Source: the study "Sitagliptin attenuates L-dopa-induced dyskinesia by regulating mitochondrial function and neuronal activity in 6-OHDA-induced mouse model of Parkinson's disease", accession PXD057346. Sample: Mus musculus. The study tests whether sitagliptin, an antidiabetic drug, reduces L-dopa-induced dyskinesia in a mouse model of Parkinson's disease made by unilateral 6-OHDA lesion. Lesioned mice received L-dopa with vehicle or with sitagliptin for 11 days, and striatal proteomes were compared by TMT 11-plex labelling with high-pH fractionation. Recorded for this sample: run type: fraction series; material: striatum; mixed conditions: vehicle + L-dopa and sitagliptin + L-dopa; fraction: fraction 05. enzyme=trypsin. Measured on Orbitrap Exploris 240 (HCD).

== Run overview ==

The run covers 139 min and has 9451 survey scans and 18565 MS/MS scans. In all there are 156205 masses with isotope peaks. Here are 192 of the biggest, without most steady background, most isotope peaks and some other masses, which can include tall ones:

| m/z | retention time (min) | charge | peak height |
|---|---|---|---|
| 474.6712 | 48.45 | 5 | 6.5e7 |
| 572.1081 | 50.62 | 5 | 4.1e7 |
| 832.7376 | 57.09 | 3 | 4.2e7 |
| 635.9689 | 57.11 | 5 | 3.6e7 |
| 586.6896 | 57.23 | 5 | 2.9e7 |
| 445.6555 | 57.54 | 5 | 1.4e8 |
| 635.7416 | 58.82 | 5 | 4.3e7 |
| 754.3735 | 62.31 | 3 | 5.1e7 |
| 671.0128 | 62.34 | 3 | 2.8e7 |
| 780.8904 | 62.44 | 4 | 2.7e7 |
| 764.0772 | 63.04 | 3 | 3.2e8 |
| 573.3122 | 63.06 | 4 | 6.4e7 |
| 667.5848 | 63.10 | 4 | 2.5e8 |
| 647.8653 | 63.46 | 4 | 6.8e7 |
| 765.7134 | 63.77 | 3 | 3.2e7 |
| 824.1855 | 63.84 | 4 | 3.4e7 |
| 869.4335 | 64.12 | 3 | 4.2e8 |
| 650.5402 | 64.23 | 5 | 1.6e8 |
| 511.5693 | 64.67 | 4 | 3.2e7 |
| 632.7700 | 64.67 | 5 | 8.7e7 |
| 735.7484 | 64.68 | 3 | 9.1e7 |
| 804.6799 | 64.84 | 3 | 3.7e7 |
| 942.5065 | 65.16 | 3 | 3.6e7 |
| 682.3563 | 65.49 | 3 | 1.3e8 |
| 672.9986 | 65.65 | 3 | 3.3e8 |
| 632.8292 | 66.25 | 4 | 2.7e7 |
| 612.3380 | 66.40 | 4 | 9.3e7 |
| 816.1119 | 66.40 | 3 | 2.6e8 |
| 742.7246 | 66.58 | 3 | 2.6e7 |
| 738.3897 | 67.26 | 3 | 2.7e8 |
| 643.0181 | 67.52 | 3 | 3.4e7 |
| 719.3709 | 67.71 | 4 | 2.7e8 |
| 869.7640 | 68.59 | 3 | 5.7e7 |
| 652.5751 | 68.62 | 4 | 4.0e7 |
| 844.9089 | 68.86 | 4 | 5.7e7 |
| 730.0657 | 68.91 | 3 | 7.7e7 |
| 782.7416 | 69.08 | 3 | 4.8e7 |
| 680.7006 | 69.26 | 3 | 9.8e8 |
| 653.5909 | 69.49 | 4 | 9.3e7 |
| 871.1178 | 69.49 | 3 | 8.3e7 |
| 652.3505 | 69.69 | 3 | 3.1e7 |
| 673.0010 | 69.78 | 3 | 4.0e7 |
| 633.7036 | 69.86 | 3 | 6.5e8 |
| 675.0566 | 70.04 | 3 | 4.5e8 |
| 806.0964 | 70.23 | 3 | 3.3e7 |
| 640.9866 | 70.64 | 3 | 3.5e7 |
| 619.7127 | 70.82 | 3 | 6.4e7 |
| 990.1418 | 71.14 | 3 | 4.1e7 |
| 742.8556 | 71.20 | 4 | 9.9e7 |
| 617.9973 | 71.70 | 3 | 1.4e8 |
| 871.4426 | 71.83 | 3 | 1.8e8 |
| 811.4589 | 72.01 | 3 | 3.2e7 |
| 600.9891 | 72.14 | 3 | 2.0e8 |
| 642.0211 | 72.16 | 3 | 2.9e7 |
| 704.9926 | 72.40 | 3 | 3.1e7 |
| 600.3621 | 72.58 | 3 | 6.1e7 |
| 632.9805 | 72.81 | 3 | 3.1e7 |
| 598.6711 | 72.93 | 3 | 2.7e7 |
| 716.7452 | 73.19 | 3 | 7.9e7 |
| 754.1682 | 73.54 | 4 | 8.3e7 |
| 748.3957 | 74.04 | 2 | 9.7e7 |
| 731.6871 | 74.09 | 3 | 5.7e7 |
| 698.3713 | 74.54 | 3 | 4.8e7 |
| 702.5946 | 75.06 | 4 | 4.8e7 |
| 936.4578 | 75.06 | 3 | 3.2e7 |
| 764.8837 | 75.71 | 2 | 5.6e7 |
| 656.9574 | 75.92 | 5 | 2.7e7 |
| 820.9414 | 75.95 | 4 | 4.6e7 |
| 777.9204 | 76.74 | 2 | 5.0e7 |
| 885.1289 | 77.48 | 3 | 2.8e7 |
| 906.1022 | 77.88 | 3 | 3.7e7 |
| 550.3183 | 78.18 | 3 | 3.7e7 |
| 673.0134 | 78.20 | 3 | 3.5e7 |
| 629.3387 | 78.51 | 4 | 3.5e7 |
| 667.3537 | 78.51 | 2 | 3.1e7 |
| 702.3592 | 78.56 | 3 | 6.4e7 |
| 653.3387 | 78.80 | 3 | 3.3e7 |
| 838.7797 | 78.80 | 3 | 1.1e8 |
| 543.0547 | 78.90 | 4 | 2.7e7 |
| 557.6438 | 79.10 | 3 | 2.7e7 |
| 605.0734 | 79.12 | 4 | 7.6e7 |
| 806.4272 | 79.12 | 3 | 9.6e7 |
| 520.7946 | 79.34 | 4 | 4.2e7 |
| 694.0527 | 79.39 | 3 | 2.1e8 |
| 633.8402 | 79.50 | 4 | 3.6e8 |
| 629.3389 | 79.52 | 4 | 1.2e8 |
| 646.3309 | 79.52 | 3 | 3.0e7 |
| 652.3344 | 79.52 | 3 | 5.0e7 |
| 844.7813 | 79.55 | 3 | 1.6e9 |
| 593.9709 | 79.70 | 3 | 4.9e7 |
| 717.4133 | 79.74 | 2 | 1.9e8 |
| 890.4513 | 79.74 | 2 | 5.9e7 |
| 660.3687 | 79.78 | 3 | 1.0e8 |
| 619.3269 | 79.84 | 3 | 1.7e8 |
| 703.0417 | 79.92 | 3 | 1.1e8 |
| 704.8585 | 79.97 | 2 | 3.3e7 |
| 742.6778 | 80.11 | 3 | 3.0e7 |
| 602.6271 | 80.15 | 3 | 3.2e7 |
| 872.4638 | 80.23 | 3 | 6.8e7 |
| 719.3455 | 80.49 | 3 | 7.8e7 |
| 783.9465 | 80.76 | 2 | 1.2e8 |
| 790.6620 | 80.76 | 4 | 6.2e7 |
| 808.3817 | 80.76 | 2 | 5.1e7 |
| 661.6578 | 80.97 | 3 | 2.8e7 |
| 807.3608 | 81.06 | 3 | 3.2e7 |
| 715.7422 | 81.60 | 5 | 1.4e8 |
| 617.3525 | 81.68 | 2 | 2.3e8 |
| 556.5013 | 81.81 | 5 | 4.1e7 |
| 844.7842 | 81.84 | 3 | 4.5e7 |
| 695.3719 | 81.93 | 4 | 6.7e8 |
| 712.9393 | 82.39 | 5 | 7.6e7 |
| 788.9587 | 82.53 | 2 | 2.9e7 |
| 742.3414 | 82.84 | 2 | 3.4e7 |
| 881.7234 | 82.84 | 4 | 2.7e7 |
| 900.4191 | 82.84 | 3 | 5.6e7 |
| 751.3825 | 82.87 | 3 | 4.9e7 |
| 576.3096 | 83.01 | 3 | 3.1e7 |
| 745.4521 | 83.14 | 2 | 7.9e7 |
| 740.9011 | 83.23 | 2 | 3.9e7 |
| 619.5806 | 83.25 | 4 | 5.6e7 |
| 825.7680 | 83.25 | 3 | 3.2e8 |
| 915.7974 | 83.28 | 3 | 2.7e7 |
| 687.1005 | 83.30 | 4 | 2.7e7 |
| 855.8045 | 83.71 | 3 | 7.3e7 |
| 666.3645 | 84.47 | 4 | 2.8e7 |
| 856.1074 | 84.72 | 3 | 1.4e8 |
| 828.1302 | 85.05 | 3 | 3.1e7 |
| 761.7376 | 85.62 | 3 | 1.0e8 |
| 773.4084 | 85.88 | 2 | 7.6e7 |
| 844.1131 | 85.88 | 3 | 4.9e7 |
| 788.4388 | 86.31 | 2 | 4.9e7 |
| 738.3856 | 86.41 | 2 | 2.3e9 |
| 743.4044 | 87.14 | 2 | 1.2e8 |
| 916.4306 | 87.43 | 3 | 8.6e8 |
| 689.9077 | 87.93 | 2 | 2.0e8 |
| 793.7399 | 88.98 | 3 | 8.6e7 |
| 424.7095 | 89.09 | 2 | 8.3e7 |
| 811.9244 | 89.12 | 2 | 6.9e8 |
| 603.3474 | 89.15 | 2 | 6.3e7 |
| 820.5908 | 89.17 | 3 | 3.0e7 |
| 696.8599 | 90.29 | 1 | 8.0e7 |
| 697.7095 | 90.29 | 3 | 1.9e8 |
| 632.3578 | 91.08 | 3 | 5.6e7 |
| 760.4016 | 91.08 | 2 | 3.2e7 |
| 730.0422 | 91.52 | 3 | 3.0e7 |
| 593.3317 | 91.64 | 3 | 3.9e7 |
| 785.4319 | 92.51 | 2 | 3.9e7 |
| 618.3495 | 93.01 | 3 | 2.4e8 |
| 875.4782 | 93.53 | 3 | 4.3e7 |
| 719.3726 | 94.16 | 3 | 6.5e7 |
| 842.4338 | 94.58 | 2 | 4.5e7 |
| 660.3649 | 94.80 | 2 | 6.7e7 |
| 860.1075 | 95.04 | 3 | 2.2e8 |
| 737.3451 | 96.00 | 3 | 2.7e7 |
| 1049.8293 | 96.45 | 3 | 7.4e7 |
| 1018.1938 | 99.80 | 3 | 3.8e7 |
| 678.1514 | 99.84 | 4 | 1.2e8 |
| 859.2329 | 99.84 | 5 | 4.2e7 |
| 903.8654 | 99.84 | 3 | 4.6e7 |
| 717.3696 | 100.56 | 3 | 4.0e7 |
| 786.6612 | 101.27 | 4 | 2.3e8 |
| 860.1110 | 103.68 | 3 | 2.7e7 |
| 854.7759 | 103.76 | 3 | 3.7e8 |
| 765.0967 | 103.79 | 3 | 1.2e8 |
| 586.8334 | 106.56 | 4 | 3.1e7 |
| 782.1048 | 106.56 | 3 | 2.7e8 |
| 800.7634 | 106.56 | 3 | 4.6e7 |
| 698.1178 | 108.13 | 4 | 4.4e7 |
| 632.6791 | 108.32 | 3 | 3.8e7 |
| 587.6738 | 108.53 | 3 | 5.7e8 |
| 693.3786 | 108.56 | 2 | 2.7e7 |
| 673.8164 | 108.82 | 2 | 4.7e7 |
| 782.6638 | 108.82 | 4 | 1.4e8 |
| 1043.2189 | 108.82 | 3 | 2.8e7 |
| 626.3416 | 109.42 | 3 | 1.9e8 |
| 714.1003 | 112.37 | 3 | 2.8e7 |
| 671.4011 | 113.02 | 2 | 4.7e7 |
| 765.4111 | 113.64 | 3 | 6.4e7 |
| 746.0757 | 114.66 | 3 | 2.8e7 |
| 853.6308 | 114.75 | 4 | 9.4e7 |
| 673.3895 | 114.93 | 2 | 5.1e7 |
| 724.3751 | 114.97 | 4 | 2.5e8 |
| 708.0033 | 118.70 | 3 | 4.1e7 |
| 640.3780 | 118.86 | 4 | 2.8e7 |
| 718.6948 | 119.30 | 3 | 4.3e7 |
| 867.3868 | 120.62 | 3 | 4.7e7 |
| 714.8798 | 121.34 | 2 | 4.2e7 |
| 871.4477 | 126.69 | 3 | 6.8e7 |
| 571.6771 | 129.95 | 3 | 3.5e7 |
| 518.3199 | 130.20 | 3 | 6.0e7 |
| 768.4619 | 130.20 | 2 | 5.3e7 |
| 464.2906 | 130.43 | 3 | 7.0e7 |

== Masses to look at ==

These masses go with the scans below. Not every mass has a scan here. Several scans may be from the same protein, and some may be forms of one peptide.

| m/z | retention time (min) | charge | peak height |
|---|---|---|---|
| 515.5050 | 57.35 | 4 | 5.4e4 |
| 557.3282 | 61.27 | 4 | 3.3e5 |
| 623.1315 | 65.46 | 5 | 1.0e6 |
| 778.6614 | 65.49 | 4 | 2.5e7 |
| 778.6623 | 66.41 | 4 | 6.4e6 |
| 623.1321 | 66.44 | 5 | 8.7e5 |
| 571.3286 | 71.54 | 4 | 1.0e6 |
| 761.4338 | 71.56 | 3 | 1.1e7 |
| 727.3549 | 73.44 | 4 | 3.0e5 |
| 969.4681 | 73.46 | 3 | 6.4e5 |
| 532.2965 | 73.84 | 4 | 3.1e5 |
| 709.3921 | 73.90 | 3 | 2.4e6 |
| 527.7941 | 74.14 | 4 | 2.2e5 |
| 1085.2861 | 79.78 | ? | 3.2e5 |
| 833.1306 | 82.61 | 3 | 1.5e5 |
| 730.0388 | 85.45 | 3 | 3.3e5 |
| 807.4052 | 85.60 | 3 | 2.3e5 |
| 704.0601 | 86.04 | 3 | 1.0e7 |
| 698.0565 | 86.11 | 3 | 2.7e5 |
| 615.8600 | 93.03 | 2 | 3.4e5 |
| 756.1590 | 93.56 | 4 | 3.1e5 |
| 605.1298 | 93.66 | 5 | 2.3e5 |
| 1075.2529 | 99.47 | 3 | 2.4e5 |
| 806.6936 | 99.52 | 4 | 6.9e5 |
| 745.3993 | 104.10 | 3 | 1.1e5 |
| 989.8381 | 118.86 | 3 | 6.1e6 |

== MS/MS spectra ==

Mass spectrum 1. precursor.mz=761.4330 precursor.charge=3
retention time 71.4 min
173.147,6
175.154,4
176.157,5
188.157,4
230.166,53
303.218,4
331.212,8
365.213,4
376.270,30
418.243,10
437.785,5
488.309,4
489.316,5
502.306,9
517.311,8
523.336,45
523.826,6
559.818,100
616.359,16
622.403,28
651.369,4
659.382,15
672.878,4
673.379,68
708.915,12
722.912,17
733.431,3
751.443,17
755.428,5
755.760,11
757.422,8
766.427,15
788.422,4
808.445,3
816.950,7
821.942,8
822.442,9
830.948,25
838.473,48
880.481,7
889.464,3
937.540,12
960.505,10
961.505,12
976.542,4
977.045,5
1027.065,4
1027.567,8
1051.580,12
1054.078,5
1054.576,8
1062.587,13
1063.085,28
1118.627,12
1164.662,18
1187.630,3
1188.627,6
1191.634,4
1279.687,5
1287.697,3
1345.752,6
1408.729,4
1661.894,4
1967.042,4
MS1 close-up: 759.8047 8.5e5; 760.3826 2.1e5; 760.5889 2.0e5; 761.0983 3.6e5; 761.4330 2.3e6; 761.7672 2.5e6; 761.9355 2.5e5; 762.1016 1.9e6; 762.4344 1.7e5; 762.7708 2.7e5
Match: (tmt)-TSVK(tmt)EDLNVSEVFK(tmt)
Estimated confidence: very high
Runners-up: none
From: Ras-related protein Rab-23 (Rab23, P35288)
Peak annotations:
173.147,6 <none>
175.154,4 <none>
176.157,5 <none>
188.157,4 <none>
230.166,53 <whole tag>
303.218,4 <a1>
331.212,8 <b1>
365.213,4 <none>
376.270,30 <y1>
418.243,10 <b2>
437.785,5 <b4^2+>
488.309,4 <none>
489.316,5 <a3>
502.306,9 <b5^2+>
517.311,8 <b3>
523.336,45 <y2>
523.826,6 <none>
559.818,100 <b6^2+>
616.359,16 <b7^2+>
622.403,28 <y3>
651.369,4 <y13^3+>
659.382,15 <none>
672.878,4 <none>
673.379,68 <b8^2+>
708.915,12 <none>
722.912,17 <b9^2+>
733.431,3 <y4-H2O>
751.443,17 <y4>
755.428,5 <precursor-H2O^3+>
755.760,11 <precursor-NH3^3+>
757.422,8 <b10-H2O^2+>
766.427,15 <b10^2+>
788.422,4 <none>
808.445,3 <none>
816.950,7 <none>
821.942,8 <b11-H2O^2+>
822.442,9 <b11-NH3^2+>
830.948,25 <b11^2+>
838.473,48 <y5>
880.481,7 <b12^2+>
889.464,3 <none>
937.540,12 <y6>
960.505,10 <none>
961.505,12 <none>
976.542,4 <y13^2+>
977.045,5 <y13^2+ isotope>
1027.065,4 <none>
1027.567,8 <none>
1051.580,12 <y7>
1054.078,5 <none>
1054.576,8 <none>
1062.587,13 <none>
1063.085,28 <none>
1118.627,12 <b6>
1164.662,18 <y8>
1187.630,3 <none>
1188.627,6 <none>
1191.634,4 <none>
1279.687,5 <y9>
1287.697,3 <none>
1345.752,6 <b8>
1408.729,4 <y10>
1661.894,4 <none>
1967.042,4 <none>

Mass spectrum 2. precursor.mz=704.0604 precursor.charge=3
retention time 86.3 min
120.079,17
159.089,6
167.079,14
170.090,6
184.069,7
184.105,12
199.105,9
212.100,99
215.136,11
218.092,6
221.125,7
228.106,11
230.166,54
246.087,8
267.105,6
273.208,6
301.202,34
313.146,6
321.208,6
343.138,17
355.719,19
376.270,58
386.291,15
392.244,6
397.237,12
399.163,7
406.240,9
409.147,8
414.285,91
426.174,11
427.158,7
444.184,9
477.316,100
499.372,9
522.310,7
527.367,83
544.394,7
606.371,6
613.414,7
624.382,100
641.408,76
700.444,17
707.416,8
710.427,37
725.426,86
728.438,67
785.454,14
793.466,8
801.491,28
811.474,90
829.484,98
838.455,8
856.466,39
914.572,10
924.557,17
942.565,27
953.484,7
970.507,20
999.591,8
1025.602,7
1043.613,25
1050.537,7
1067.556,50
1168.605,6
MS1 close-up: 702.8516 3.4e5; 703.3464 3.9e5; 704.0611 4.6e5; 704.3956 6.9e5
Match: (tmt)-AIINSTITPNMTFTK(tmt)
Estimated confidence: very high
Runners-up: none
From: Homer protein homolog 1 (Homer1, Q9Z2Y3)
Peak annotations:
120.079,17 <F immonium>
159.089,6 <none>
167.079,14 <none>
170.090,6 <none>
184.069,7 <none>
184.105,12 <internal PN-CO>
199.105,9 <internal TP>
212.100,99 <internal PN>
215.136,11 <internal TI>
218.092,6 <internal NM-CO>
221.125,7 <none>
228.106,11 <none>
230.166,54 <whole tag>
246.087,8 <internal NM>
267.105,6 <none>
273.208,6 <a1>
301.202,34 <b1>
313.146,6 <internal TPN>
321.208,6 <none>
343.138,17 <internal PNM>
355.719,19 <none>
376.270,58 <y1>
386.291,15 <a2>
392.244,6 <none>
397.237,12 <none>
399.163,7 <none>
406.240,9 <none>
409.147,8 <none>
414.285,91 <b2>
426.174,11 <none>
427.158,7 <none>
444.184,9 <internal TPNM>
477.316,100 <y2>
499.372,9 <a3>
522.310,7 <none>
527.367,83 <b3>
544.394,7 <none>
606.371,6 <y3-H2O>
613.414,7 <a4>
624.382,100 <y3>
641.408,76 <b4>
700.444,17 <a5>
707.416,8 <y4-H2O>
710.427,37 <b5-H2O>
725.426,86 <y4>
728.438,67 <b5>
785.454,14 <none>
793.466,8 <none>
801.491,28 <a6>
811.474,90 <b6-H2O>
829.484,98 <b6>
838.455,8 <y5-H2O>
856.466,39 <y5>
914.572,10 <a7>
924.557,17 <b7-H2O>
942.565,27 <b7>
953.484,7 <y6-NH3>
970.507,20 <y6>
999.591,8 <none>
1025.602,7 <b8-H2O>
1043.613,25 <b8>
1050.537,7 <y7-NH3>
1067.556,50 <y7>
1168.605,6 <y8>

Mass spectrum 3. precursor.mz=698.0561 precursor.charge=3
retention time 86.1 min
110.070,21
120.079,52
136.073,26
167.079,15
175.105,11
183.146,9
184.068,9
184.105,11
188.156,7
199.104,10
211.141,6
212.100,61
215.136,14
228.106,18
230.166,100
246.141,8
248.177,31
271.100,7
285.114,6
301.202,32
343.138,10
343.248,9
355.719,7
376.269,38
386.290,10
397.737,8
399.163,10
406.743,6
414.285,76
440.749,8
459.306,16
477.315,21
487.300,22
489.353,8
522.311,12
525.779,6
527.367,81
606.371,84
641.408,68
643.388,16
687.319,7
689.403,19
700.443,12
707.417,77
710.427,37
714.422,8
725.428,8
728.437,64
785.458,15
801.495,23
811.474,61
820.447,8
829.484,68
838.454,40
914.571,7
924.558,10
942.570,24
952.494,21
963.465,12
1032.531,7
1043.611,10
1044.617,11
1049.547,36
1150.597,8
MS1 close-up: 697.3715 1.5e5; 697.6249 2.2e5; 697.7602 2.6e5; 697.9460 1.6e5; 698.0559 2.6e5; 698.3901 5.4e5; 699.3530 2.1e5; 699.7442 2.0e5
Match: none found

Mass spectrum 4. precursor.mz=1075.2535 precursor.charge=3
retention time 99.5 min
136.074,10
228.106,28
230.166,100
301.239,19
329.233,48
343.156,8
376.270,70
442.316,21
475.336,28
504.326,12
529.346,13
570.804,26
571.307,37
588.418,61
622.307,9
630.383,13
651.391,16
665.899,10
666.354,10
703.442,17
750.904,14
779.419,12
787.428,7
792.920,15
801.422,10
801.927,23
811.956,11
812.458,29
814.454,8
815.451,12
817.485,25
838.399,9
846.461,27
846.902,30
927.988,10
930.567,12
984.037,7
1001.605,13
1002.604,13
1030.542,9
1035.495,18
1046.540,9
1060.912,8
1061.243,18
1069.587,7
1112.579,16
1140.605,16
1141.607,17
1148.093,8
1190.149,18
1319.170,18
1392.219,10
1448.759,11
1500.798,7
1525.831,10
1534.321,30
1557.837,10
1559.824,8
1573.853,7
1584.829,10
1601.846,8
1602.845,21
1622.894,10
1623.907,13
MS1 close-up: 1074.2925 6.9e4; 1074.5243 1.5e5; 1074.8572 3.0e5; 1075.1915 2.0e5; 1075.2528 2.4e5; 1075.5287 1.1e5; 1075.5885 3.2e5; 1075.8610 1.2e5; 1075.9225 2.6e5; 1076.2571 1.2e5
Match: (tmt)-VISTTDAERQAVTPPGLQEAINDLVK(tmt)
Estimated confidence: very high
Runners-up: none
From: Phosphoacetylglucosamine mutase (Pgm3, Q9CYR6)
Peak annotations:
136.074,10 <none>
228.106,28 <none>
230.166,100 <whole tag>
301.239,19 <a1>
329.233,48 <b1>
343.156,8 <internal IND>
376.270,70 <y1>
442.316,21 <b2>
475.336,28 <y2>
504.326,12 <none>
529.346,13 <b3>
570.804,26 <none>
571.307,37 <none>
588.418,61 <y3>
622.307,9 <internal PPGLQE>
630.383,13 <none>
651.391,16 <none>
665.899,10 <none>
666.354,10 <none>
703.442,17 <y4>
750.904,14 <b12^2+>
779.419,12 <none>
787.428,7 <none>
792.920,15 <b13-NH3^2+>
801.422,10 <b13^2+>
801.927,23 <none>
811.956,11 <y13^2+>
812.458,29 <none>
814.454,8 <none>
815.451,12 <none>
817.485,25 <y5>
838.399,9 <none>
846.461,27 <b6>
846.902,30 <none>
927.988,10 <none>
930.567,12 <y6>
984.037,7 <none>
1001.605,13 <y7>
1002.604,13 <y7 isotope>
1030.542,9 <none>
1035.495,18 <none>
1046.540,9 <b8>
1060.912,8 <none>
1061.243,18 <none>
1069.587,7 <precursor-NH3^3+>
1112.579,16 <none>
1140.605,16 <none>
1141.607,17 <none>
1148.093,8 <none>
1190.149,18 <none>
1319.170,18 <none>
1392.219,10 <none>
1448.759,11 <none>
1500.798,7 <b12>
1525.831,10 <none>
1534.321,30 <none>
1557.837,10 <none>
1559.824,8 <none>
1573.853,7 <a13>
1584.829,10 <b13-NH3>
1601.846,8 <b13>
1602.845,21 <none>
1622.894,10 <y13>
1623.907,13 <y13 isotope>

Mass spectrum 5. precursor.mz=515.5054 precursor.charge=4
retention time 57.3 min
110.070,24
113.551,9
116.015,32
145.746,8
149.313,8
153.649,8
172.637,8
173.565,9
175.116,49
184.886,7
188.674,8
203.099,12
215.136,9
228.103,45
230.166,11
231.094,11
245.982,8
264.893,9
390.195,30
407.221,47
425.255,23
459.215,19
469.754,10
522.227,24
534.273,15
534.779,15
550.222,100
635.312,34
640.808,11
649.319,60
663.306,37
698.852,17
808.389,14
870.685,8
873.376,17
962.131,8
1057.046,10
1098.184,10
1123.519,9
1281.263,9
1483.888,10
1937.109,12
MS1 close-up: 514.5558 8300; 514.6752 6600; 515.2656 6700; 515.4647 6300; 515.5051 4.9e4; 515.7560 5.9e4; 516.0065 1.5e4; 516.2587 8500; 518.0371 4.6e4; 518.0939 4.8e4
Match: (tmt)-C(cam)C(cam)LVTEEIERDLHR
Estimated confidence: very high
Runners-up: none
From: TBC1 domain family member 8 (Tbc1d8, Q9Z1A9)
Peak annotations:
110.070,24 <H immonium>
113.551,9 <none>
116.015,32 <none>
145.746,8 <none>
149.313,8 <none>
153.649,8 <none>
172.637,8 <none>
173.565,9 <none>
175.116,49 <y1>
184.886,7 <none>
188.674,8 <none>
203.099,12 <internal TE-CO>
215.136,9 <none>
228.103,45 <none>
230.166,11 <whole tag>
231.094,11 <internal TE>
245.982,8 <none>
264.893,9 <none>
390.195,30 <b1>
407.221,47 <none>
425.255,23 <y3>
459.215,19 <none>
469.754,10 <y7^2+>
522.227,24 <a2>
534.273,15 <y8^2+>
534.779,15 <y8^2+ isotope>
550.222,100 <b2>
635.312,34 <a3>
640.808,11 <y10-NH3^2+>
649.319,60 <y10^2+>
663.306,37 <b3>
698.852,17 <y11^2+>
808.389,14 <y6-NH3>
870.685,8 <none>
873.376,17 <none>
962.131,8 <none>
1057.046,10 <none>
1098.184,10 <none>
1123.519,9 <none>
1281.263,9 <none>
1483.888,10 <none>
1937.109,12 <none>

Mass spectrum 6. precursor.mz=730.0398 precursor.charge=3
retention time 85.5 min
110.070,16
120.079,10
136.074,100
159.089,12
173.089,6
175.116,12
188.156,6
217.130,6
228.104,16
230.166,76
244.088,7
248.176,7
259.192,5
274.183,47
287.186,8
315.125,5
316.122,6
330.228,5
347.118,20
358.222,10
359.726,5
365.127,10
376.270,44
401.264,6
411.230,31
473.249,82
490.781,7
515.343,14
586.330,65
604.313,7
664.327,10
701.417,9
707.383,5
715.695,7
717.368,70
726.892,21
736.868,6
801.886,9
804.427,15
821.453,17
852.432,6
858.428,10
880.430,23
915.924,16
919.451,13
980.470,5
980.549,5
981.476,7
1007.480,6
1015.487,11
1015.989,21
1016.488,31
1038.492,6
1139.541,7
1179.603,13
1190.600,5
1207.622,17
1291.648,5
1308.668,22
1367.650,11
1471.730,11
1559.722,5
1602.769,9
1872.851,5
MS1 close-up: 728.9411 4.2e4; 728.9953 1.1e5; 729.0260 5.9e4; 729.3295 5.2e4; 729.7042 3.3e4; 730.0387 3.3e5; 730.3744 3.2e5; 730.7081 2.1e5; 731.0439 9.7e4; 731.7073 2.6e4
Match: (tmt)-GADIMYTGTLDCWRK(tmt)
Estimated confidence: very high
Runners-up: none
From: ADP/ATP translocase 1 (Slc25a4, P48962)
Peak annotations:
110.070,16 <none>
120.079,10 <none>
136.074,100 <Y immonium>
159.089,12 <W immonium>
173.089,6 <none>
175.116,12 <none>
188.156,6 <none>
217.130,6 <none>
228.104,16 <none>
230.166,76 <whole tag>
244.088,7 <none>
248.176,7 <none>
259.192,5 <a1>
274.183,47 <none>
287.186,8 <b1>
315.125,5 <none>
316.122,6 <none>
330.228,5 <a2>
347.118,20 <none>
358.222,10 <b2>
359.726,5 <y3^2+>
365.127,10 <none>
376.270,44 <y1>
401.264,6 <none>
411.230,31 <y4^2+>
473.249,82 <b3>
490.781,7 <none>
515.343,14 <y2-NH3>
586.330,65 <b4>
604.313,7 <y8^2+>
664.327,10 <none>
701.417,9 <y3-NH3>
707.383,5 <none>
715.695,7 <none>
717.368,70 <b5>
726.892,21 <none>
736.868,6 <none>
801.886,9 <y11^2+>
804.427,15 <y4-NH3>
821.453,17 <y4>
852.432,6 <a6>
858.428,10 <y12^2+>
880.430,23 <b6>
915.924,16 <none>
919.451,13 <y5-NH3>
980.470,5 <none>
980.549,5 <none>
981.476,7 <b7>
1007.480,6 <none>
1015.487,11 <none>
1015.989,21 <none>
1016.488,31 <none>
1038.492,6 <b8>
1139.541,7 <b9>
1179.603,13 <none>
1190.600,5 <y8-NH3>
1207.622,17 <y8>
1291.648,5 <y9-NH3>
1308.668,22 <y9>
1367.650,11 <b11>
1471.730,11 <y10>
1559.722,5 <none>
1602.769,9 <y11>
1872.851,5 <none>

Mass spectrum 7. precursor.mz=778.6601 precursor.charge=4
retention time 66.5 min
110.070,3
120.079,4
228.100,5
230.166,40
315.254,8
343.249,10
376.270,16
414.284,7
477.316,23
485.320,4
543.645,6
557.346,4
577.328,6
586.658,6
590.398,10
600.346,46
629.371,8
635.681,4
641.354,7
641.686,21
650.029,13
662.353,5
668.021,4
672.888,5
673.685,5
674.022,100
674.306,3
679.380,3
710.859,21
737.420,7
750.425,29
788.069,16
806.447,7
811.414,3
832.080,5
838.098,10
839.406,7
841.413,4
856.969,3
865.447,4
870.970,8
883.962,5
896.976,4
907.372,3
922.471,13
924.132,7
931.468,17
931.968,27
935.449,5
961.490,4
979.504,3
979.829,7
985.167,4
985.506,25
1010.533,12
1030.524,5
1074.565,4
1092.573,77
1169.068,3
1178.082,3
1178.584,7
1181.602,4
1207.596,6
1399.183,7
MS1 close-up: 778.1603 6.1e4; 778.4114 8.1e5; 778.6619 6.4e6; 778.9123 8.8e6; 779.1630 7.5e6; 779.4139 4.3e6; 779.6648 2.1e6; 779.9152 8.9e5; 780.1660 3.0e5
Match: (tmt)-LAADVGK(tmt)GSSQREFN(deam)GLGDC(cam)LTK(tmt)
Estimated confidence: very high
Runners-up: none
From: ADP/ATP translocase 1 (Slc25a4, P48962)
Peak annotations:
110.070,3 <none>
120.079,4 <F immonium>
228.100,5 <none>
230.166,40 <whole tag>
315.254,8 <a1>
343.249,10 <b1>
376.270,16 <y1>
414.284,7 <b2>
477.316,23 <y2>
485.320,4 <b3>
543.645,6 <b12^3+>
557.346,4 <b7^2+>
577.328,6 <none>
586.658,6 <b13^3+>
590.398,10 <y3>
600.346,46 <b4>
629.371,8 <b9^2+>
635.681,4 <b14^3+>
641.354,7 <none>
641.686,21 <none>
650.029,13 <none>
662.353,5 <none>
668.021,4 <none>
672.888,5 <b10^2+>
673.685,5 <none>
674.022,100 <b15^3+>
674.306,3 <none>
679.380,3 <none>
710.859,21 <none>
737.420,7 <none>
750.425,29 <y4>
788.069,16 <b19^3+>
806.447,7 <b12-NH3^2+>
811.414,3 <none>
832.080,5 <none>
838.098,10 <y19^3+>
839.406,7 <none>
841.413,4 <b20^3+>
856.969,3 <none>
865.447,4 <y5>
870.970,8 <b13-NH3^2+>
883.962,5 <none>
896.976,4 <none>
907.372,3 <none>
922.471,13 <y6>
924.132,7 <none>
931.468,17 <none>
931.968,27 <none>
935.449,5 <none>
961.490,4 <none>
979.504,3 <none>
979.829,7 <none>
985.167,4 <none>
985.506,25 <none>
1010.533,12 <b15^2+>
1030.524,5 <b16-NH3^2+>
1074.565,4 <y8-H2O>
1092.573,77 <y8>
1169.068,3 <none>
1178.082,3 <none>
1178.584,7 <none>
1181.602,4 <b19^2+>
1207.596,6 <y9>
1399.183,7 <none>

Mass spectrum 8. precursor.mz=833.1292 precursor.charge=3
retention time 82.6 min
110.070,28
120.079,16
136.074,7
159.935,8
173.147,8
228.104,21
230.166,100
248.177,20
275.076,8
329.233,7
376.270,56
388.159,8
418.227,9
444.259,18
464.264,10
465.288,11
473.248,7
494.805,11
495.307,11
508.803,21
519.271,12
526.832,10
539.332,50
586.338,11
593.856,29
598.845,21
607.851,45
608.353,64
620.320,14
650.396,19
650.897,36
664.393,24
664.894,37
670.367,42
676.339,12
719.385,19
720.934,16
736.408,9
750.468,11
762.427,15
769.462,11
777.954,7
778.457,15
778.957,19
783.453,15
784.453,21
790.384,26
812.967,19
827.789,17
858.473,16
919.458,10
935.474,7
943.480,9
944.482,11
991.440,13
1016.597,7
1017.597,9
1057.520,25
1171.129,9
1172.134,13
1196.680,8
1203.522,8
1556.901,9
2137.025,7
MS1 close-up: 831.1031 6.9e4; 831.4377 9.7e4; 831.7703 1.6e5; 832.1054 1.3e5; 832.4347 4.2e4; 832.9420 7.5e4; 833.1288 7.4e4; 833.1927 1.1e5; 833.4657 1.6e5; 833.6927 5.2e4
Match: (tmt)-VDK(tmt)AGSPTLLNC(cam)LMYK(tmt)
Estimated confidence: very high
Runners-up: none
From: Dolichyl-diphosphooligosaccharide--protein glycosyltransferase subunit STT3B (Stt3b, Q3TDQ1)
Peak annotations:
110.070,28 <none>
120.079,16 <none>
136.074,7 <Y immonium>
159.935,8 <none>
173.147,8 <none>
228.104,21 <none>
230.166,100 <whole tag>
248.177,20 <none>
275.076,8 <none>
329.233,7 <b1>
376.270,56 <y1>
388.159,8 <internal LNC(cam)>
418.227,9 <none>
444.259,18 <b2>
464.264,10 <none>
465.288,11 <b5^2+>
473.248,7 <none>
494.805,11 <none>
495.307,11 <none>
508.803,21 <b6^2+>
519.271,12 <none>
526.832,10 <none>
539.332,50 <y2>
586.338,11 <none>
593.856,29 <none>
598.845,21 <b8-H2O^2+>
607.851,45 <b8^2+>
608.353,64 <b8^2+ isotope>
620.320,14 <none>
650.396,19 <none>
650.897,36 <none>
664.393,24 <b9^2+>
664.894,37 <b9^2+ isotope>
670.367,42 <y3>
676.339,12 <none>
719.385,19 <none>
720.934,16 <b10^2+>
736.408,9 <none>
750.468,11 <none>
762.427,15 <none>
769.462,11 <none>
777.954,7 <b11^2+>
778.457,15 <none>
778.957,19 <none>
783.453,15 <y4>
784.453,21 <none>
790.384,26 <none>
812.967,19 <none>
827.789,17 <none>
858.473,16 <none>
919.458,10 <none>
935.474,7 <none>
943.480,9 <y5>
944.482,11 <y5 isotope>
991.440,13 <none>
1016.597,7 <b6>
1017.597,9 <b6 isotope>
1057.520,25 <y6>
1171.129,9 <none>
1172.134,13 <none>
1196.680,8 <b8-H2O>
1203.522,8 <none>
1556.901,9 <none>
2137.025,7 <none>

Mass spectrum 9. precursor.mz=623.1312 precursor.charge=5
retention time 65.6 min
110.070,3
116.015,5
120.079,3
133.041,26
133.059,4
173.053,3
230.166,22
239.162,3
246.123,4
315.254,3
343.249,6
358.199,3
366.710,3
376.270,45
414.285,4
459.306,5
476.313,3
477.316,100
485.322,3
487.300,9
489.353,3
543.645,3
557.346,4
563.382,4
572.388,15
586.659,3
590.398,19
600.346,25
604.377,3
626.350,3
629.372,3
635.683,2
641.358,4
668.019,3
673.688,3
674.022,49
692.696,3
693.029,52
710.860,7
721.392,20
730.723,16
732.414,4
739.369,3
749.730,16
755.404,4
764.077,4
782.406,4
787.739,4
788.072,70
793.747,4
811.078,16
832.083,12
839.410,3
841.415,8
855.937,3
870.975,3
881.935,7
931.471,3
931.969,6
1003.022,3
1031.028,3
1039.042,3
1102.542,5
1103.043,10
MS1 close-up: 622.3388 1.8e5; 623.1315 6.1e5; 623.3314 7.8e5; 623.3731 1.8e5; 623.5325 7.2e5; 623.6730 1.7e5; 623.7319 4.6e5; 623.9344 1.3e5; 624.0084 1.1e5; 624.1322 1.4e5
Same neutral mass as scan 7, in a different charge state. The peaks in common include scan 7's b13^3+, b14^3+, b15^3+, b19^3+, b20^3+, y1, y2 and y3.
Match: (tmt)-LAADVGK(tmt)GSSQREFN(deam)GLGDC(cam)LTK(tmt)
Estimated confidence: high
Runners-up: none
From: ADP/ATP translocase 1 (Slc25a4, P48962)
Peak annotations:
110.070,3 <none>
116.015,5 <none>
120.079,3 <F immonium>
133.041,26 <C(cam) immonium>
133.059,4 <none>
173.053,3 <internal N(deam)G>
230.166,22 <whole tag>
239.162,3 <y2^2+>
246.123,4 <none>
315.254,3 <a1>
343.249,6 <b1>
358.199,3 <none>
366.710,3 <y4-H2O^2+>
376.270,45 <y1>
414.285,4 <b2>
459.306,5 <y2-H2O>
476.313,3 <none>
477.316,100 <y2>
485.322,3 <b3>
487.300,9 <none>
489.353,3 <none>
543.645,3 <b12^3+>
557.346,4 <b7^2+>
563.382,4 <none>
572.388,15 <y3-H2O>
586.659,3 <b13^3+>
590.398,19 <y3>
600.346,25 <b4>
604.377,3 <none>
626.350,3 <none>
629.372,3 <b9^2+>
635.683,2 <b14^3+>
641.358,4 <none>
668.019,3 <none>
673.688,3 <none>
674.022,49 <b15^3+>
692.696,3 <none>
693.029,52 <b16^3+>
710.860,7 <none>
721.392,20 <none>
730.723,16 <b17^3+>
732.414,4 <y4-H2O>
739.369,3 <none>
749.730,16 <b18^3+>
755.404,4 <none>
764.077,4 <none>
782.406,4 <none>
787.739,4 <none>
788.072,70 <b19^3+>
793.747,4 <none>
811.078,16 <none>
832.083,12 <none>
839.410,3 <none>
841.415,8 <b20^3+>
855.937,3 <none>
870.975,3 <b13-NH3^2+>
881.935,7 <none>
931.471,3 <none>
931.969,6 <none>
1003.022,3 <none>
1031.028,3 <none>
1039.042,3 <b16^2+>
1102.542,5 <none>
1103.043,10 <none>

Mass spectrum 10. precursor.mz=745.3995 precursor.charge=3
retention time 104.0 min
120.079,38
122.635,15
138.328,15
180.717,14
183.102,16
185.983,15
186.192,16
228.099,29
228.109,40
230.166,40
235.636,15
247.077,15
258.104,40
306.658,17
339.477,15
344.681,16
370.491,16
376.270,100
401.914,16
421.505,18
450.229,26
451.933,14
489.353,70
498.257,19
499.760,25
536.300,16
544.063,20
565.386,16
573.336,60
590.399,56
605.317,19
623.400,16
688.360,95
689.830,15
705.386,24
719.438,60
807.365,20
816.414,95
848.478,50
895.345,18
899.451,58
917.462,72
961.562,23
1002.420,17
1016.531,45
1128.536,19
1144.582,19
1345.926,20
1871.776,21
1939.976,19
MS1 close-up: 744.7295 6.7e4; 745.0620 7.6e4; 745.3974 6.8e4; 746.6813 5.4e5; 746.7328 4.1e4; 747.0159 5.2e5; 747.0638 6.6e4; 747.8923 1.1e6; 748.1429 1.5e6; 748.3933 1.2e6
Match: (tmt)-TELN(deam)QTVQELEETLK(tmt)
Estimated confidence: very high
Runners-up: none
From: Homer protein homolog 1 (Homer1, Q9Z2Y3)
Peak annotations:
120.079,38 <none>
122.635,15 <none>
138.328,15 <none>
180.717,14 <none>
183.102,16 <none>
185.983,15 <none>
186.192,16 <none>
228.099,29 <none>
228.109,40 <none>
230.166,40 <whole tag>
235.636,15 <none>
247.077,15 <none>
258.104,40 <internal QE>
306.658,17 <none>
339.477,15 <none>
344.681,16 <none>
370.491,16 <none>
376.270,100 <y1>
401.914,16 <none>
421.505,18 <none>
450.229,26 <none>
451.933,14 <none>
489.353,70 <y2>
498.257,19 <none>
499.760,25 <none>
536.300,16 <none>
544.063,20 <none>
565.386,16 <none>
573.336,60 <b3>
590.399,56 <y3>
605.317,19 <none>
623.400,16 <none>
688.360,95 <b4>
689.830,15 <none>
705.386,24 <none>
719.438,60 <y4>
807.365,20 <none>
816.414,95 <b5>
848.478,50 <y5>
895.345,18 <none>
899.451,58 <b6-H2O>
917.462,72 <b6>
961.562,23 <y6>
1002.420,17 <none>
1016.531,45 <b7>
1128.536,19 <none>
1144.582,19 <b8>
1345.926,20 <none>
1871.776,21 <none>
1939.976,19 <none>

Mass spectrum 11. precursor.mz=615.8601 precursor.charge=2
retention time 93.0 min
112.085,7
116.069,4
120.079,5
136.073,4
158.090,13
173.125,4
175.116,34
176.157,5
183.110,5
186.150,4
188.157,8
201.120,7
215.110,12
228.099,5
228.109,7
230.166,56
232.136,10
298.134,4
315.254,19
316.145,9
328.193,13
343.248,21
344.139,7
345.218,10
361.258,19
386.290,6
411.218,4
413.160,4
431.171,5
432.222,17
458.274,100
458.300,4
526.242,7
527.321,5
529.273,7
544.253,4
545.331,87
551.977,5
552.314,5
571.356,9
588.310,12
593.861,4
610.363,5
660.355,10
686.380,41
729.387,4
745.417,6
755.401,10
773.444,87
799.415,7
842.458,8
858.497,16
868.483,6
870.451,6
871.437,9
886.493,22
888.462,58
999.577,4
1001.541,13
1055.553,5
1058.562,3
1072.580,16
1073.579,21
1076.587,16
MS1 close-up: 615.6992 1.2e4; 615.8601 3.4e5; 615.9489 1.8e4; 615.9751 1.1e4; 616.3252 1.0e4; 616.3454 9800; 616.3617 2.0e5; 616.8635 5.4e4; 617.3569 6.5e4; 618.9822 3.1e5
Match: (tmt)-LN(deam)LDSIIGR
Estimated confidence: very high
Runners-up: none
From: Serine/threonine-protein phosphatase PP1-alpha catalytic subunit (Ppp1ca, P62137)
Peak annotations:
112.085,7 <R-NH3 immonium>
116.069,4 <none>
120.079,5 <none>
136.073,4 <none>
158.090,13 <y1-NH3>
173.125,4 <internal SI-CO>
175.116,34 <y1>
176.157,5 <none>
183.110,5 <internal SI-H2O>
186.150,4 <none>
188.157,8 <none>
201.120,7 <internal SI>
215.110,12 <y2-NH3>
228.099,5 <none>
228.109,7 <none>
230.166,56 <whole tag>
232.136,10 <y2>
298.134,4 <internal LDS-H2O>
315.254,19 <a1>
316.145,9 <internal LDS>
328.193,13 <y3-NH3>
343.248,21 <b1>
344.139,7 <internal N(deam)LD>
345.218,10 <y3>
361.258,19 <none>
386.290,6 <none>
411.218,4 <none>
413.160,4 <none>
431.171,5 <internal N(deam)LDS>
432.222,17 <none>
458.274,100 <b2>
458.300,4 <y4>
526.242,7 <none>
527.321,5 <y5-H2O>
529.273,7 <none>
544.253,4 <none>
545.331,87 <y5>
551.977,5 <none>
552.314,5 <none>
571.356,9 <b3>
588.310,12 <none>
593.861,4 <none>
610.363,5 <none>
660.355,10 <y6>
686.380,41 <b4>
729.387,4 <none>
745.417,6 <none>
755.401,10 <b5-H2O>
773.444,87 <y7>
799.415,7 <none>
842.458,8 <none>
858.497,16 <a6>
868.483,6 <b6-H2O>
870.451,6 <y8-H2O>
871.437,9 <y8-NH3>
886.493,22 <b6>
888.462,58 <y8>
999.577,4 <b7>
1001.541,13 <none>
1055.553,5 <none>
1058.562,3 <none>
1072.580,16 <none>
1073.579,21 <none>
1076.587,16 <none>

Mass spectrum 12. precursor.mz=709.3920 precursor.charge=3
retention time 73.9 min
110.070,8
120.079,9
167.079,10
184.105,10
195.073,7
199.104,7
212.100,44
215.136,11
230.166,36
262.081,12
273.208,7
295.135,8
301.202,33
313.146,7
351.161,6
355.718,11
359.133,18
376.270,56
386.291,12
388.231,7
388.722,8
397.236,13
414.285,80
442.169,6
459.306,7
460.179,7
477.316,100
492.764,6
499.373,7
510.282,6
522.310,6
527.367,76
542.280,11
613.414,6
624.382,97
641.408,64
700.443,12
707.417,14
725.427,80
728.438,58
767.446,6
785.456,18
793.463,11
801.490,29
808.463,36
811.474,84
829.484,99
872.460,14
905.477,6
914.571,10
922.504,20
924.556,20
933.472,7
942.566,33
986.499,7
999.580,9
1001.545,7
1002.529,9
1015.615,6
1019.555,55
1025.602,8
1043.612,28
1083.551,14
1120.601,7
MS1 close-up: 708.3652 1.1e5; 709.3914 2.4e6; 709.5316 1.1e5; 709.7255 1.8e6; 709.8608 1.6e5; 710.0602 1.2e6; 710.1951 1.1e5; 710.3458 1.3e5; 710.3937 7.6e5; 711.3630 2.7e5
Relative to scan 2, this peptide measures about 15.99 Da heavier. The peaks in common include that scan's b5, b6, b7, b8, y1, y2, y3 and y4. Shifted by that mass: that scan's y5 to 872.460, y6 to 986.499, y7 to 1083.551.
Match: (tmt)-AIINSTITPNM(ox)TFTK(tmt)
Estimated confidence: very high
Runners-up: none
From: Homer protein homolog 1 (Homer1, Q9Z2Y3)
Peak annotations:
110.070,8 <none>
120.079,9 <F immonium>
167.079,10 <none>
184.105,10 <internal PN-CO>
195.073,7 <none>
199.104,7 <internal TP>
212.100,44 <internal PN>
215.136,11 <internal TI>
230.166,36 <whole tag>
262.081,12 <internal NM(ox)>
273.208,7 <a1>
295.135,8 <internal TPN-H2O>
301.202,33 <b1>
313.146,7 <internal TPN>
351.161,6 <none>
355.718,11 <none>
359.133,18 <internal PNM(ox)>
376.270,56 <y1>
386.291,12 <a2>
388.231,7 <none>
388.722,8 <none>
397.236,13 <none>
414.285,80 <b2>
442.169,6 <none>
459.306,7 <y2-H2O>
460.179,7 <internal TPNM(ox)>
477.316,100 <y2>
492.764,6 <none>
499.373,7 <a3>
510.282,6 <y7-CH4SO^2+>
522.310,6 <none>
527.367,76 <b3>
542.280,11 <y7^2+>
613.414,6 <a4>
624.382,97 <y3>
641.408,64 <b4>
700.443,12 <a5>
707.417,14 <y4-H2O>
725.427,80 <y4>
728.438,58 <b5>
767.446,6 <none>
785.456,18 <none>
793.463,11 <none>
801.490,29 <a6>
808.463,36 <y5-CH4SO>
811.474,84 <b6-H2O>
829.484,99 <b6>
872.460,14 <y5>
905.477,6 <none>
914.571,10 <a7>
922.504,20 <y6-CH4SO>
924.556,20 <b7-H2O>
933.472,7 <none>
942.566,33 <b7>
986.499,7 <y6>
999.580,9 <none>
1001.545,7 <none>
1002.529,9 <none>
1015.615,6 <a8>
1019.555,55 <y7-CH4SO>
1025.602,8 <b8-H2O>
1043.612,28 <b8>
1083.551,14 <y7>
1120.601,7 <y8-CH4SO>

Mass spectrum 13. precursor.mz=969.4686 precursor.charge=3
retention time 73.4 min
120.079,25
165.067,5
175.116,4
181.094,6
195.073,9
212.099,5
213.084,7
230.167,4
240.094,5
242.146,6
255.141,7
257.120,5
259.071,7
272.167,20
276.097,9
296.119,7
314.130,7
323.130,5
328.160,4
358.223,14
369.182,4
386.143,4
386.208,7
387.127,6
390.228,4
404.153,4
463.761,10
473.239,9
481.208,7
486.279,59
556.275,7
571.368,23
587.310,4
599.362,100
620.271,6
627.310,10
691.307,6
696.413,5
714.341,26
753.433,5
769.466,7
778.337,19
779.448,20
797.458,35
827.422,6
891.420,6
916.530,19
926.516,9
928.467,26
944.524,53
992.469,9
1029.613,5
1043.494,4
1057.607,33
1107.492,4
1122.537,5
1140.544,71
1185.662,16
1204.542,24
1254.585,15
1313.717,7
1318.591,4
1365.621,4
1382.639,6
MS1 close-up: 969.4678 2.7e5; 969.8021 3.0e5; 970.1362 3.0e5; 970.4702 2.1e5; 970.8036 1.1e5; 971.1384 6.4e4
Match: (tmt)-QQLPTFLQQM(ox)QNPDTLSAM(ox)SNPR
Estimated confidence: very high
Runners-up: none
From: Ubiquilin-1 (Ubqln1, Q8R317)
Peak annotations:
120.079,25 <F immonium>
165.067,5 <none>
175.116,4 <y1>
181.094,6 <none>
195.073,9 <none>
212.099,5 <internal NP>
213.084,7 <internal PD>
230.167,4 <whole tag>
240.094,5 <none>
242.146,6 <internal QL>
255.141,7 <y2-NH3>
257.120,5 <internal QQ>
259.071,7 <none>
272.167,20 <y2>
276.097,9 <internal QM(ox)>
296.119,7 <internal PDT-H2O>
314.130,7 <internal PDT>
323.130,5 <none>
328.160,4 <none>
358.223,14 <b1>
369.182,4 <y3-NH3>
386.143,4 <none>
386.208,7 <y3>
387.127,6 <none>
390.228,4 <none>
404.153,4 <internal QQM(ox)>
463.761,10 <none>
473.239,9 <y4>
481.208,7 <none>
486.279,59 <b2>
556.275,7 <y5-CH4SO>
571.368,23 <a3>
587.310,4 <internal PTFLQ>
599.362,100 <b3>
620.271,6 <y5>
627.310,10 <y6-CH4SO>
691.307,6 <y6>
696.413,5 <b4>
714.341,26 <y7-CH4SO>
753.433,5 <none>
769.466,7 <a5>
778.337,19 <y7>
779.448,20 <b5-H2O>
797.458,35 <b5>
827.422,6 <y8-CH4SO>
891.420,6 <y8>
916.530,19 <a6>
926.516,9 <b6-H2O>
928.467,26 <y9-CH4SO>
944.524,53 <b6>
992.469,9 <y9>
1029.613,5 <a7>
1043.494,4 <y10-CH4SO>
1057.607,33 <b7>
1107.492,4 <y10>
1122.537,5 <none>
1140.544,71 <y11-CH4SO>
1185.662,16 <b8>
1204.542,24 <y11>
1254.585,15 <y12-CH4SO>
1313.717,7 <b9>
1318.591,4 <y12>
1365.621,4 <none>
1382.639,6 <y13-CH4SO>

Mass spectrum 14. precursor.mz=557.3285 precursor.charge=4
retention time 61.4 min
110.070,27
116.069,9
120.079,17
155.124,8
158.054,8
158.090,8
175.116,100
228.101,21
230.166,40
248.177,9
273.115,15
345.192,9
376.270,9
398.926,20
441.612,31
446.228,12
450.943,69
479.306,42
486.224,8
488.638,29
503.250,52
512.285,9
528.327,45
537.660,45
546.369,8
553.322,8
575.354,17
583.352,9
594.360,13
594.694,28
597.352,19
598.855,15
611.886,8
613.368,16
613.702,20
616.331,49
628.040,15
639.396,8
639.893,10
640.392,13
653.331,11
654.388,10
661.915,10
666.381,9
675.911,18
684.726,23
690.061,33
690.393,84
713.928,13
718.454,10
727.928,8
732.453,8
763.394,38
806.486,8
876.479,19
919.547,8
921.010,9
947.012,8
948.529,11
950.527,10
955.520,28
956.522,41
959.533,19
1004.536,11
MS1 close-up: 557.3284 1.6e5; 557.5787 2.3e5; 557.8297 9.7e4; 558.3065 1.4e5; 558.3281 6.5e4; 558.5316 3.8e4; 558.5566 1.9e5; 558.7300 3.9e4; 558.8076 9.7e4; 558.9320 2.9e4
Match: (tmt)-DK(tmt)YK(tmt)QIFLGGVDR
Estimated confidence: very high
Runners-up: none
From: ADP/ATP translocase 1 (Slc25a4, P48962)
Peak annotations:
110.070,27 <none>
116.069,9 <none>
120.079,17 <F immonium>
155.124,8 <none>
158.054,8 <none>
158.090,8 <y1-NH3>
175.116,100 <y1>
228.101,21 <none>
230.166,40 <whole tag>
248.177,9 <none>
273.115,15 <y2-NH3>
345.192,9 <b1>
376.270,9 <none>
398.926,20 <none>
441.612,31 <none>
446.228,12 <y4>
450.943,69 <b5^3+>
479.306,42 <none>
486.224,8 <y5-NH3>
488.638,29 <b6^3+>
503.250,52 <y5>
512.285,9 <none>
528.327,45 <none>
537.660,45 <b7^3+>
546.369,8 <none>
553.322,8 <none>
575.354,17 <b8^3+>
583.352,9 <none>
594.360,13 <b9^3+>
594.694,28 <none>
597.352,19 <none>
598.855,15 <none>
611.886,8 <b4^2+>
613.368,16 <b10^3+>
613.702,20 <b10^3+ isotope>
616.331,49 <y6>
628.040,15 <y12^3+>
639.396,8 <none>
639.893,10 <none>
640.392,13 <none>
653.331,11 <none>
654.388,10 <none>
661.915,10 <none>
666.381,9 <none>
675.911,18 <b5^2+>
684.726,23 <b12^3+>
690.061,33 <none>
690.393,84 <none>
713.928,13 <none>
718.454,10 <none>
727.928,8 <none>
732.453,8 <b6^2+>
763.394,38 <y7>
806.486,8 <none>
876.479,19 <y8>
919.547,8 <b10^2+>
921.010,9 <none>
947.012,8 <none>
948.529,11 <none>
950.527,10 <none>
955.520,28 <none>
956.522,41 <none>
959.533,19 <none>
1004.536,11 <y9>

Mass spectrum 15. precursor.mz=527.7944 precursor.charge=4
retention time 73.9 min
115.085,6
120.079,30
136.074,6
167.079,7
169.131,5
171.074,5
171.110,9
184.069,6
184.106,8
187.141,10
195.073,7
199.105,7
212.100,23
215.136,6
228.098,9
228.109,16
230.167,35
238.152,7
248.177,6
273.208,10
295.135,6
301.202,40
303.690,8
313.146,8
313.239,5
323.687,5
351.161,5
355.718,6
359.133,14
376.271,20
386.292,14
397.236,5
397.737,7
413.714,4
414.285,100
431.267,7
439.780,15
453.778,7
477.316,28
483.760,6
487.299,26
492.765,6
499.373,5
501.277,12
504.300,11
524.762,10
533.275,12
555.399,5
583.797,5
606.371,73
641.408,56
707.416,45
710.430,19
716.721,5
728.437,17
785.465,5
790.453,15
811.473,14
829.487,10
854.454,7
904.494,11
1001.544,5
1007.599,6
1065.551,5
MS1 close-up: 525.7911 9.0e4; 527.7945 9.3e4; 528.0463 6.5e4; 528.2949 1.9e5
Match: (tmt)-AIINSTITPNM(ox)TFT(-h2o)K(tmt)
Estimated confidence: very low
Runners-up: (tmt)-AIINSTITPNM(ox)T(-h2o)FTK(tmt) [very low]
Too few site-determining ions to place the modification firmly.
From: Homer protein homolog 1 (Homer1, Q9Z2Y3), if the peptide is right
Peak annotations (best match):
115.085,6 <none>
120.079,30 <F immonium>
136.074,6 <none>
167.079,7 <none>
169.131,5 <none>
171.074,5 <none>
171.110,9 <internal TP-CO>
184.069,6 <none>
184.106,8 <internal PN-CO>
187.141,10 <internal TI-CO>
195.073,7 <none>
199.105,7 <internal TP>
212.100,23 <internal PN>
215.136,6 <internal TI>
228.098,9 <none>
228.109,16 <none>
230.167,35 <whole tag>
238.152,7 <none>
248.177,6 <none>
273.208,10 <a1>
295.135,6 <internal TPN-H2O>
301.202,40 <b1>
303.690,8 <y3^2+>
313.146,8 <internal TPN>
313.239,5 <none>
323.687,5 <none>
351.161,5 <none>
355.718,6 <none>
359.133,14 <internal PNM(ox)>
376.271,20 <y1>
386.292,14 <a2>
397.236,5 <none>
397.737,7 <none>
413.714,4 <none>
414.285,100 <b2>
431.267,7 <none>
439.780,15 <none>
453.778,7 <none>
477.316,28 <none>
483.760,6 <none>
487.299,26 <none>
492.765,6 <none>
499.373,5 <a3>
501.277,12 <y7-CH4SO^2+>
504.300,11 <none>
524.762,10 <y7-NH3^2+>
533.275,12 <y7^2+>
555.399,5 <none>
583.797,5 <y8^2+>
606.371,73 <y3>
641.408,56 <b4>
707.416,45 <y4>
710.430,19 <b5-H2O>
716.721,5 <none>
728.437,17 <b5>
785.465,5 <none>
790.453,15 <y5-CH4SO>
811.473,14 <b6-H2O>
829.487,10 <b6>
854.454,7 <y5>
904.494,11 <y14^2+>
1001.544,5 <y7-CH4SO>
1007.599,6 <none>
1065.551,5 <y7>

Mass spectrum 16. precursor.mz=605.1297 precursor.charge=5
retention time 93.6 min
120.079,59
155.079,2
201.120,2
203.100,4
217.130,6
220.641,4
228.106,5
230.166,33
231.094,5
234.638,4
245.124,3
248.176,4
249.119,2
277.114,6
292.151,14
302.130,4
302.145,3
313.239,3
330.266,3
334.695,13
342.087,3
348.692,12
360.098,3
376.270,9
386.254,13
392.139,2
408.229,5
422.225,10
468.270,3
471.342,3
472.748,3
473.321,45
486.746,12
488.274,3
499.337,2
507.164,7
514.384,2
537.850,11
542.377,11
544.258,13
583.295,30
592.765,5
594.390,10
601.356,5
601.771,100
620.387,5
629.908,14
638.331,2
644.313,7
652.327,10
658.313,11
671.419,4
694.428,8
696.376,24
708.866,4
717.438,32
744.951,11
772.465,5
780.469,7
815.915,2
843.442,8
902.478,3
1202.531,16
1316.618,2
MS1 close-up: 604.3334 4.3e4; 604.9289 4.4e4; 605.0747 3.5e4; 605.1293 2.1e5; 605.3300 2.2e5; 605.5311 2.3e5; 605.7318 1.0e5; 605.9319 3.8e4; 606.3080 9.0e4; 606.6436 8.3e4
Match: (tmt)-THDIFEDDIFATEAIK(tmt)PFPK(tmt)
Estimated confidence: very high
Runners-up: none
From: WASH complex subunit 2 (Washc2, Q6PGL7)
Peak annotations:
120.079,59 <F immonium>
155.079,2 <none>
201.120,2 <none>
203.100,4 <internal TE-CO>
217.130,6 <internal PF-CO>
220.641,4 <none>
228.106,5 <none>
230.166,33 <whole tag>
231.094,5 <internal TE>
234.638,4 <b2^2+>
245.124,3 <internal PF>
248.176,4 <none>
249.119,2 <internal FE-CO>
277.114,6 <internal FE>
292.151,14 <b3^2+>
302.130,4 <internal ATE>
302.145,3 <none>
313.239,3 <none>
330.266,3 <none>
334.695,13 <none>
342.087,3 <internal EDD-H2O>
348.692,12 <b4^2+>
360.098,3 <internal EDD>
376.270,9 <y1>
386.254,13 <none>
392.139,2 <internal FED>
408.229,5 <none>
422.225,10 <b5^2+>
468.270,3 <b2>
471.342,3 <internal IK(tmt)>
472.748,3 <none>
473.321,45 <y2>
486.746,12 <b6^2+>
488.274,3 <none>
499.337,2 <none>
507.164,7 <internal FEDD>
514.384,2 <none>
537.850,11 <y5^2+>
542.377,11 <internal AIK(tmt)>
544.258,13 <b7^2+>
583.295,30 <b3>
592.765,5 <b8-H2O^2+>
594.390,10 <y6^2+>
601.356,5 <none>
601.771,100 <b8^2+>
620.387,5 <y3>
629.908,14 <y7^2+>
638.331,2 <none>
644.313,7 <none>
652.327,10 <none>
658.313,11 <b9^2+>
671.419,4 <internal EAIK(tmt)>
694.428,8 <y8^2+>
696.376,24 <b4>
708.866,4 <none>
717.438,32 <y4>
744.951,11 <y9^2+>
772.465,5 <none>
780.469,7 <y10^2+>
815.915,2 <none>
843.442,8 <b5>
902.478,3 <none>
1202.531,16 <b8>
1316.618,2 <none>

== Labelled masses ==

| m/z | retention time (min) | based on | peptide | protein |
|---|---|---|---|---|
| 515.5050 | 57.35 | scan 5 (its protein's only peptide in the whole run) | (tmt)-C(cam)C(cam)LVTEEIERDLHR | Tbc1d8 (rests on one peptide) |
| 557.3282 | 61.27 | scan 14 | (tmt)-DK(tmt)YK(tmt)QIFLGGVDR | Slc25a4 |
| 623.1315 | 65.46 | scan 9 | (tmt)-LAADVGK(tmt)GSSQREFN(deam)GLGDC(cam)LTK(tmt) | Slc25a4 |
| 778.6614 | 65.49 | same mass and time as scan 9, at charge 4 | (tmt)-LAADVGK(tmt)GSSQREFN(deam)GLGDC(cam)LTK(tmt) | Slc25a4 |
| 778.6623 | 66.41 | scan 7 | (tmt)-LAADVGK(tmt)GSSQREFN(deam)GLGDC(cam)LTK(tmt) | Slc25a4 |
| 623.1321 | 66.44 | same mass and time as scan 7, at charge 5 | (tmt)-LAADVGK(tmt)GSSQREFN(deam)GLGDC(cam)LTK(tmt) | Slc25a4 |
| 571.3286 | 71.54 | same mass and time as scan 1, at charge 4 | (tmt)-TSVK(tmt)EDLNVSEVFK(tmt) | Rab23 |
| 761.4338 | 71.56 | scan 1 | (tmt)-TSVK(tmt)EDLNVSEVFK(tmt) | Rab23 |
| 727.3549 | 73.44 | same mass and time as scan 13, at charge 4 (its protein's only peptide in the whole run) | (tmt)-QQLPTFLQQM(ox)QNPDTLSAM(ox)SNPR | Ubqln1 (rests on one peptide) |
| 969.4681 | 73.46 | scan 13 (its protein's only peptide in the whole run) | (tmt)-QQLPTFLQQM(ox)QNPDTLSAM(ox)SNPR | Ubqln1 (rests on one peptide) |
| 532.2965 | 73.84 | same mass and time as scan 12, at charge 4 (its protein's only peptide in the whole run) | (tmt)-AIINSTITPNM(ox)TFTK(tmt) | Homer1 (rests on one peptide) |
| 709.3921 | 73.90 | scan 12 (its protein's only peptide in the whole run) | (tmt)-AIINSTITPNM(ox)TFTK(tmt) | Homer1 (rests on one peptide) |
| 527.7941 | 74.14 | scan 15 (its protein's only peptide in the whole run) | (tmt)-AIINSTITPNM(ox)TFT(-h2o)K(tmt) (only a guess) | Homer1, if the peptide is right (rests on one peptide) |
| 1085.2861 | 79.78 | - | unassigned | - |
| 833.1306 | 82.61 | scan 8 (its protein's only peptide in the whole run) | (tmt)-VDK(tmt)AGSPTLLNC(cam)LMYK(tmt) | Stt3b (rests on one peptide) |
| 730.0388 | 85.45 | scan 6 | (tmt)-GADIMYTGTLDCWRK(tmt) | Slc25a4 |
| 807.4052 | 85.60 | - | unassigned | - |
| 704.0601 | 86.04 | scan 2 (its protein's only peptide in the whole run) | (tmt)-AIINSTITPNMTFTK(tmt) | Homer1 (rests on one peptide) |
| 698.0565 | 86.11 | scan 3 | unassigned | - |
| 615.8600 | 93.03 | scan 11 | (tmt)-LN(deam)LDSIIGR | Ppp1ca |
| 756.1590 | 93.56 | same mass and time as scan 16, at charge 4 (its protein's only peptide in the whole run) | (tmt)-THDIFEDDIFATEAIK(tmt)PFPK(tmt) | Washc2 (rests on one peptide) |
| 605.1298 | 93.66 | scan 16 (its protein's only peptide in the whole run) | (tmt)-THDIFEDDIFATEAIK(tmt)PFPK(tmt) | Washc2 (rests on one peptide) |
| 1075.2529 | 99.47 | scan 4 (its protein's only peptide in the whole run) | (tmt)-VISTTDAERQAVTPPGLQEAINDLVK(tmt) | Pgm3 (rests on one peptide) |
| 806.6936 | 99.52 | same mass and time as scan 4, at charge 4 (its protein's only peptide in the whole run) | (tmt)-VISTTDAERQAVTPPGLQEAINDLVK(tmt) | Pgm3 (rests on one peptide) |
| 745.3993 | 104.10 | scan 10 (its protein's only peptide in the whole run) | (tmt)-TELN(deam)QTVQELEETLK(tmt) | Homer1 (rests on one peptide) |
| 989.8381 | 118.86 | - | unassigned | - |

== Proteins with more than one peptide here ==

- Scans 2, 10 and 12: 2 peptides of Homer protein homolog 1 (Homer1, Q9Z2Y3). These scans cover residues 55-69 and 259-273 of its 366 residues. Scan 15 may belong here too.
- Scans 6, 7, 9 and 14: 3 peptides of ADP/ATP translocase 1 (Slc25a4, P48962). These scans cover residues 93-105, 141-163 and 246-260 of its 298 residues.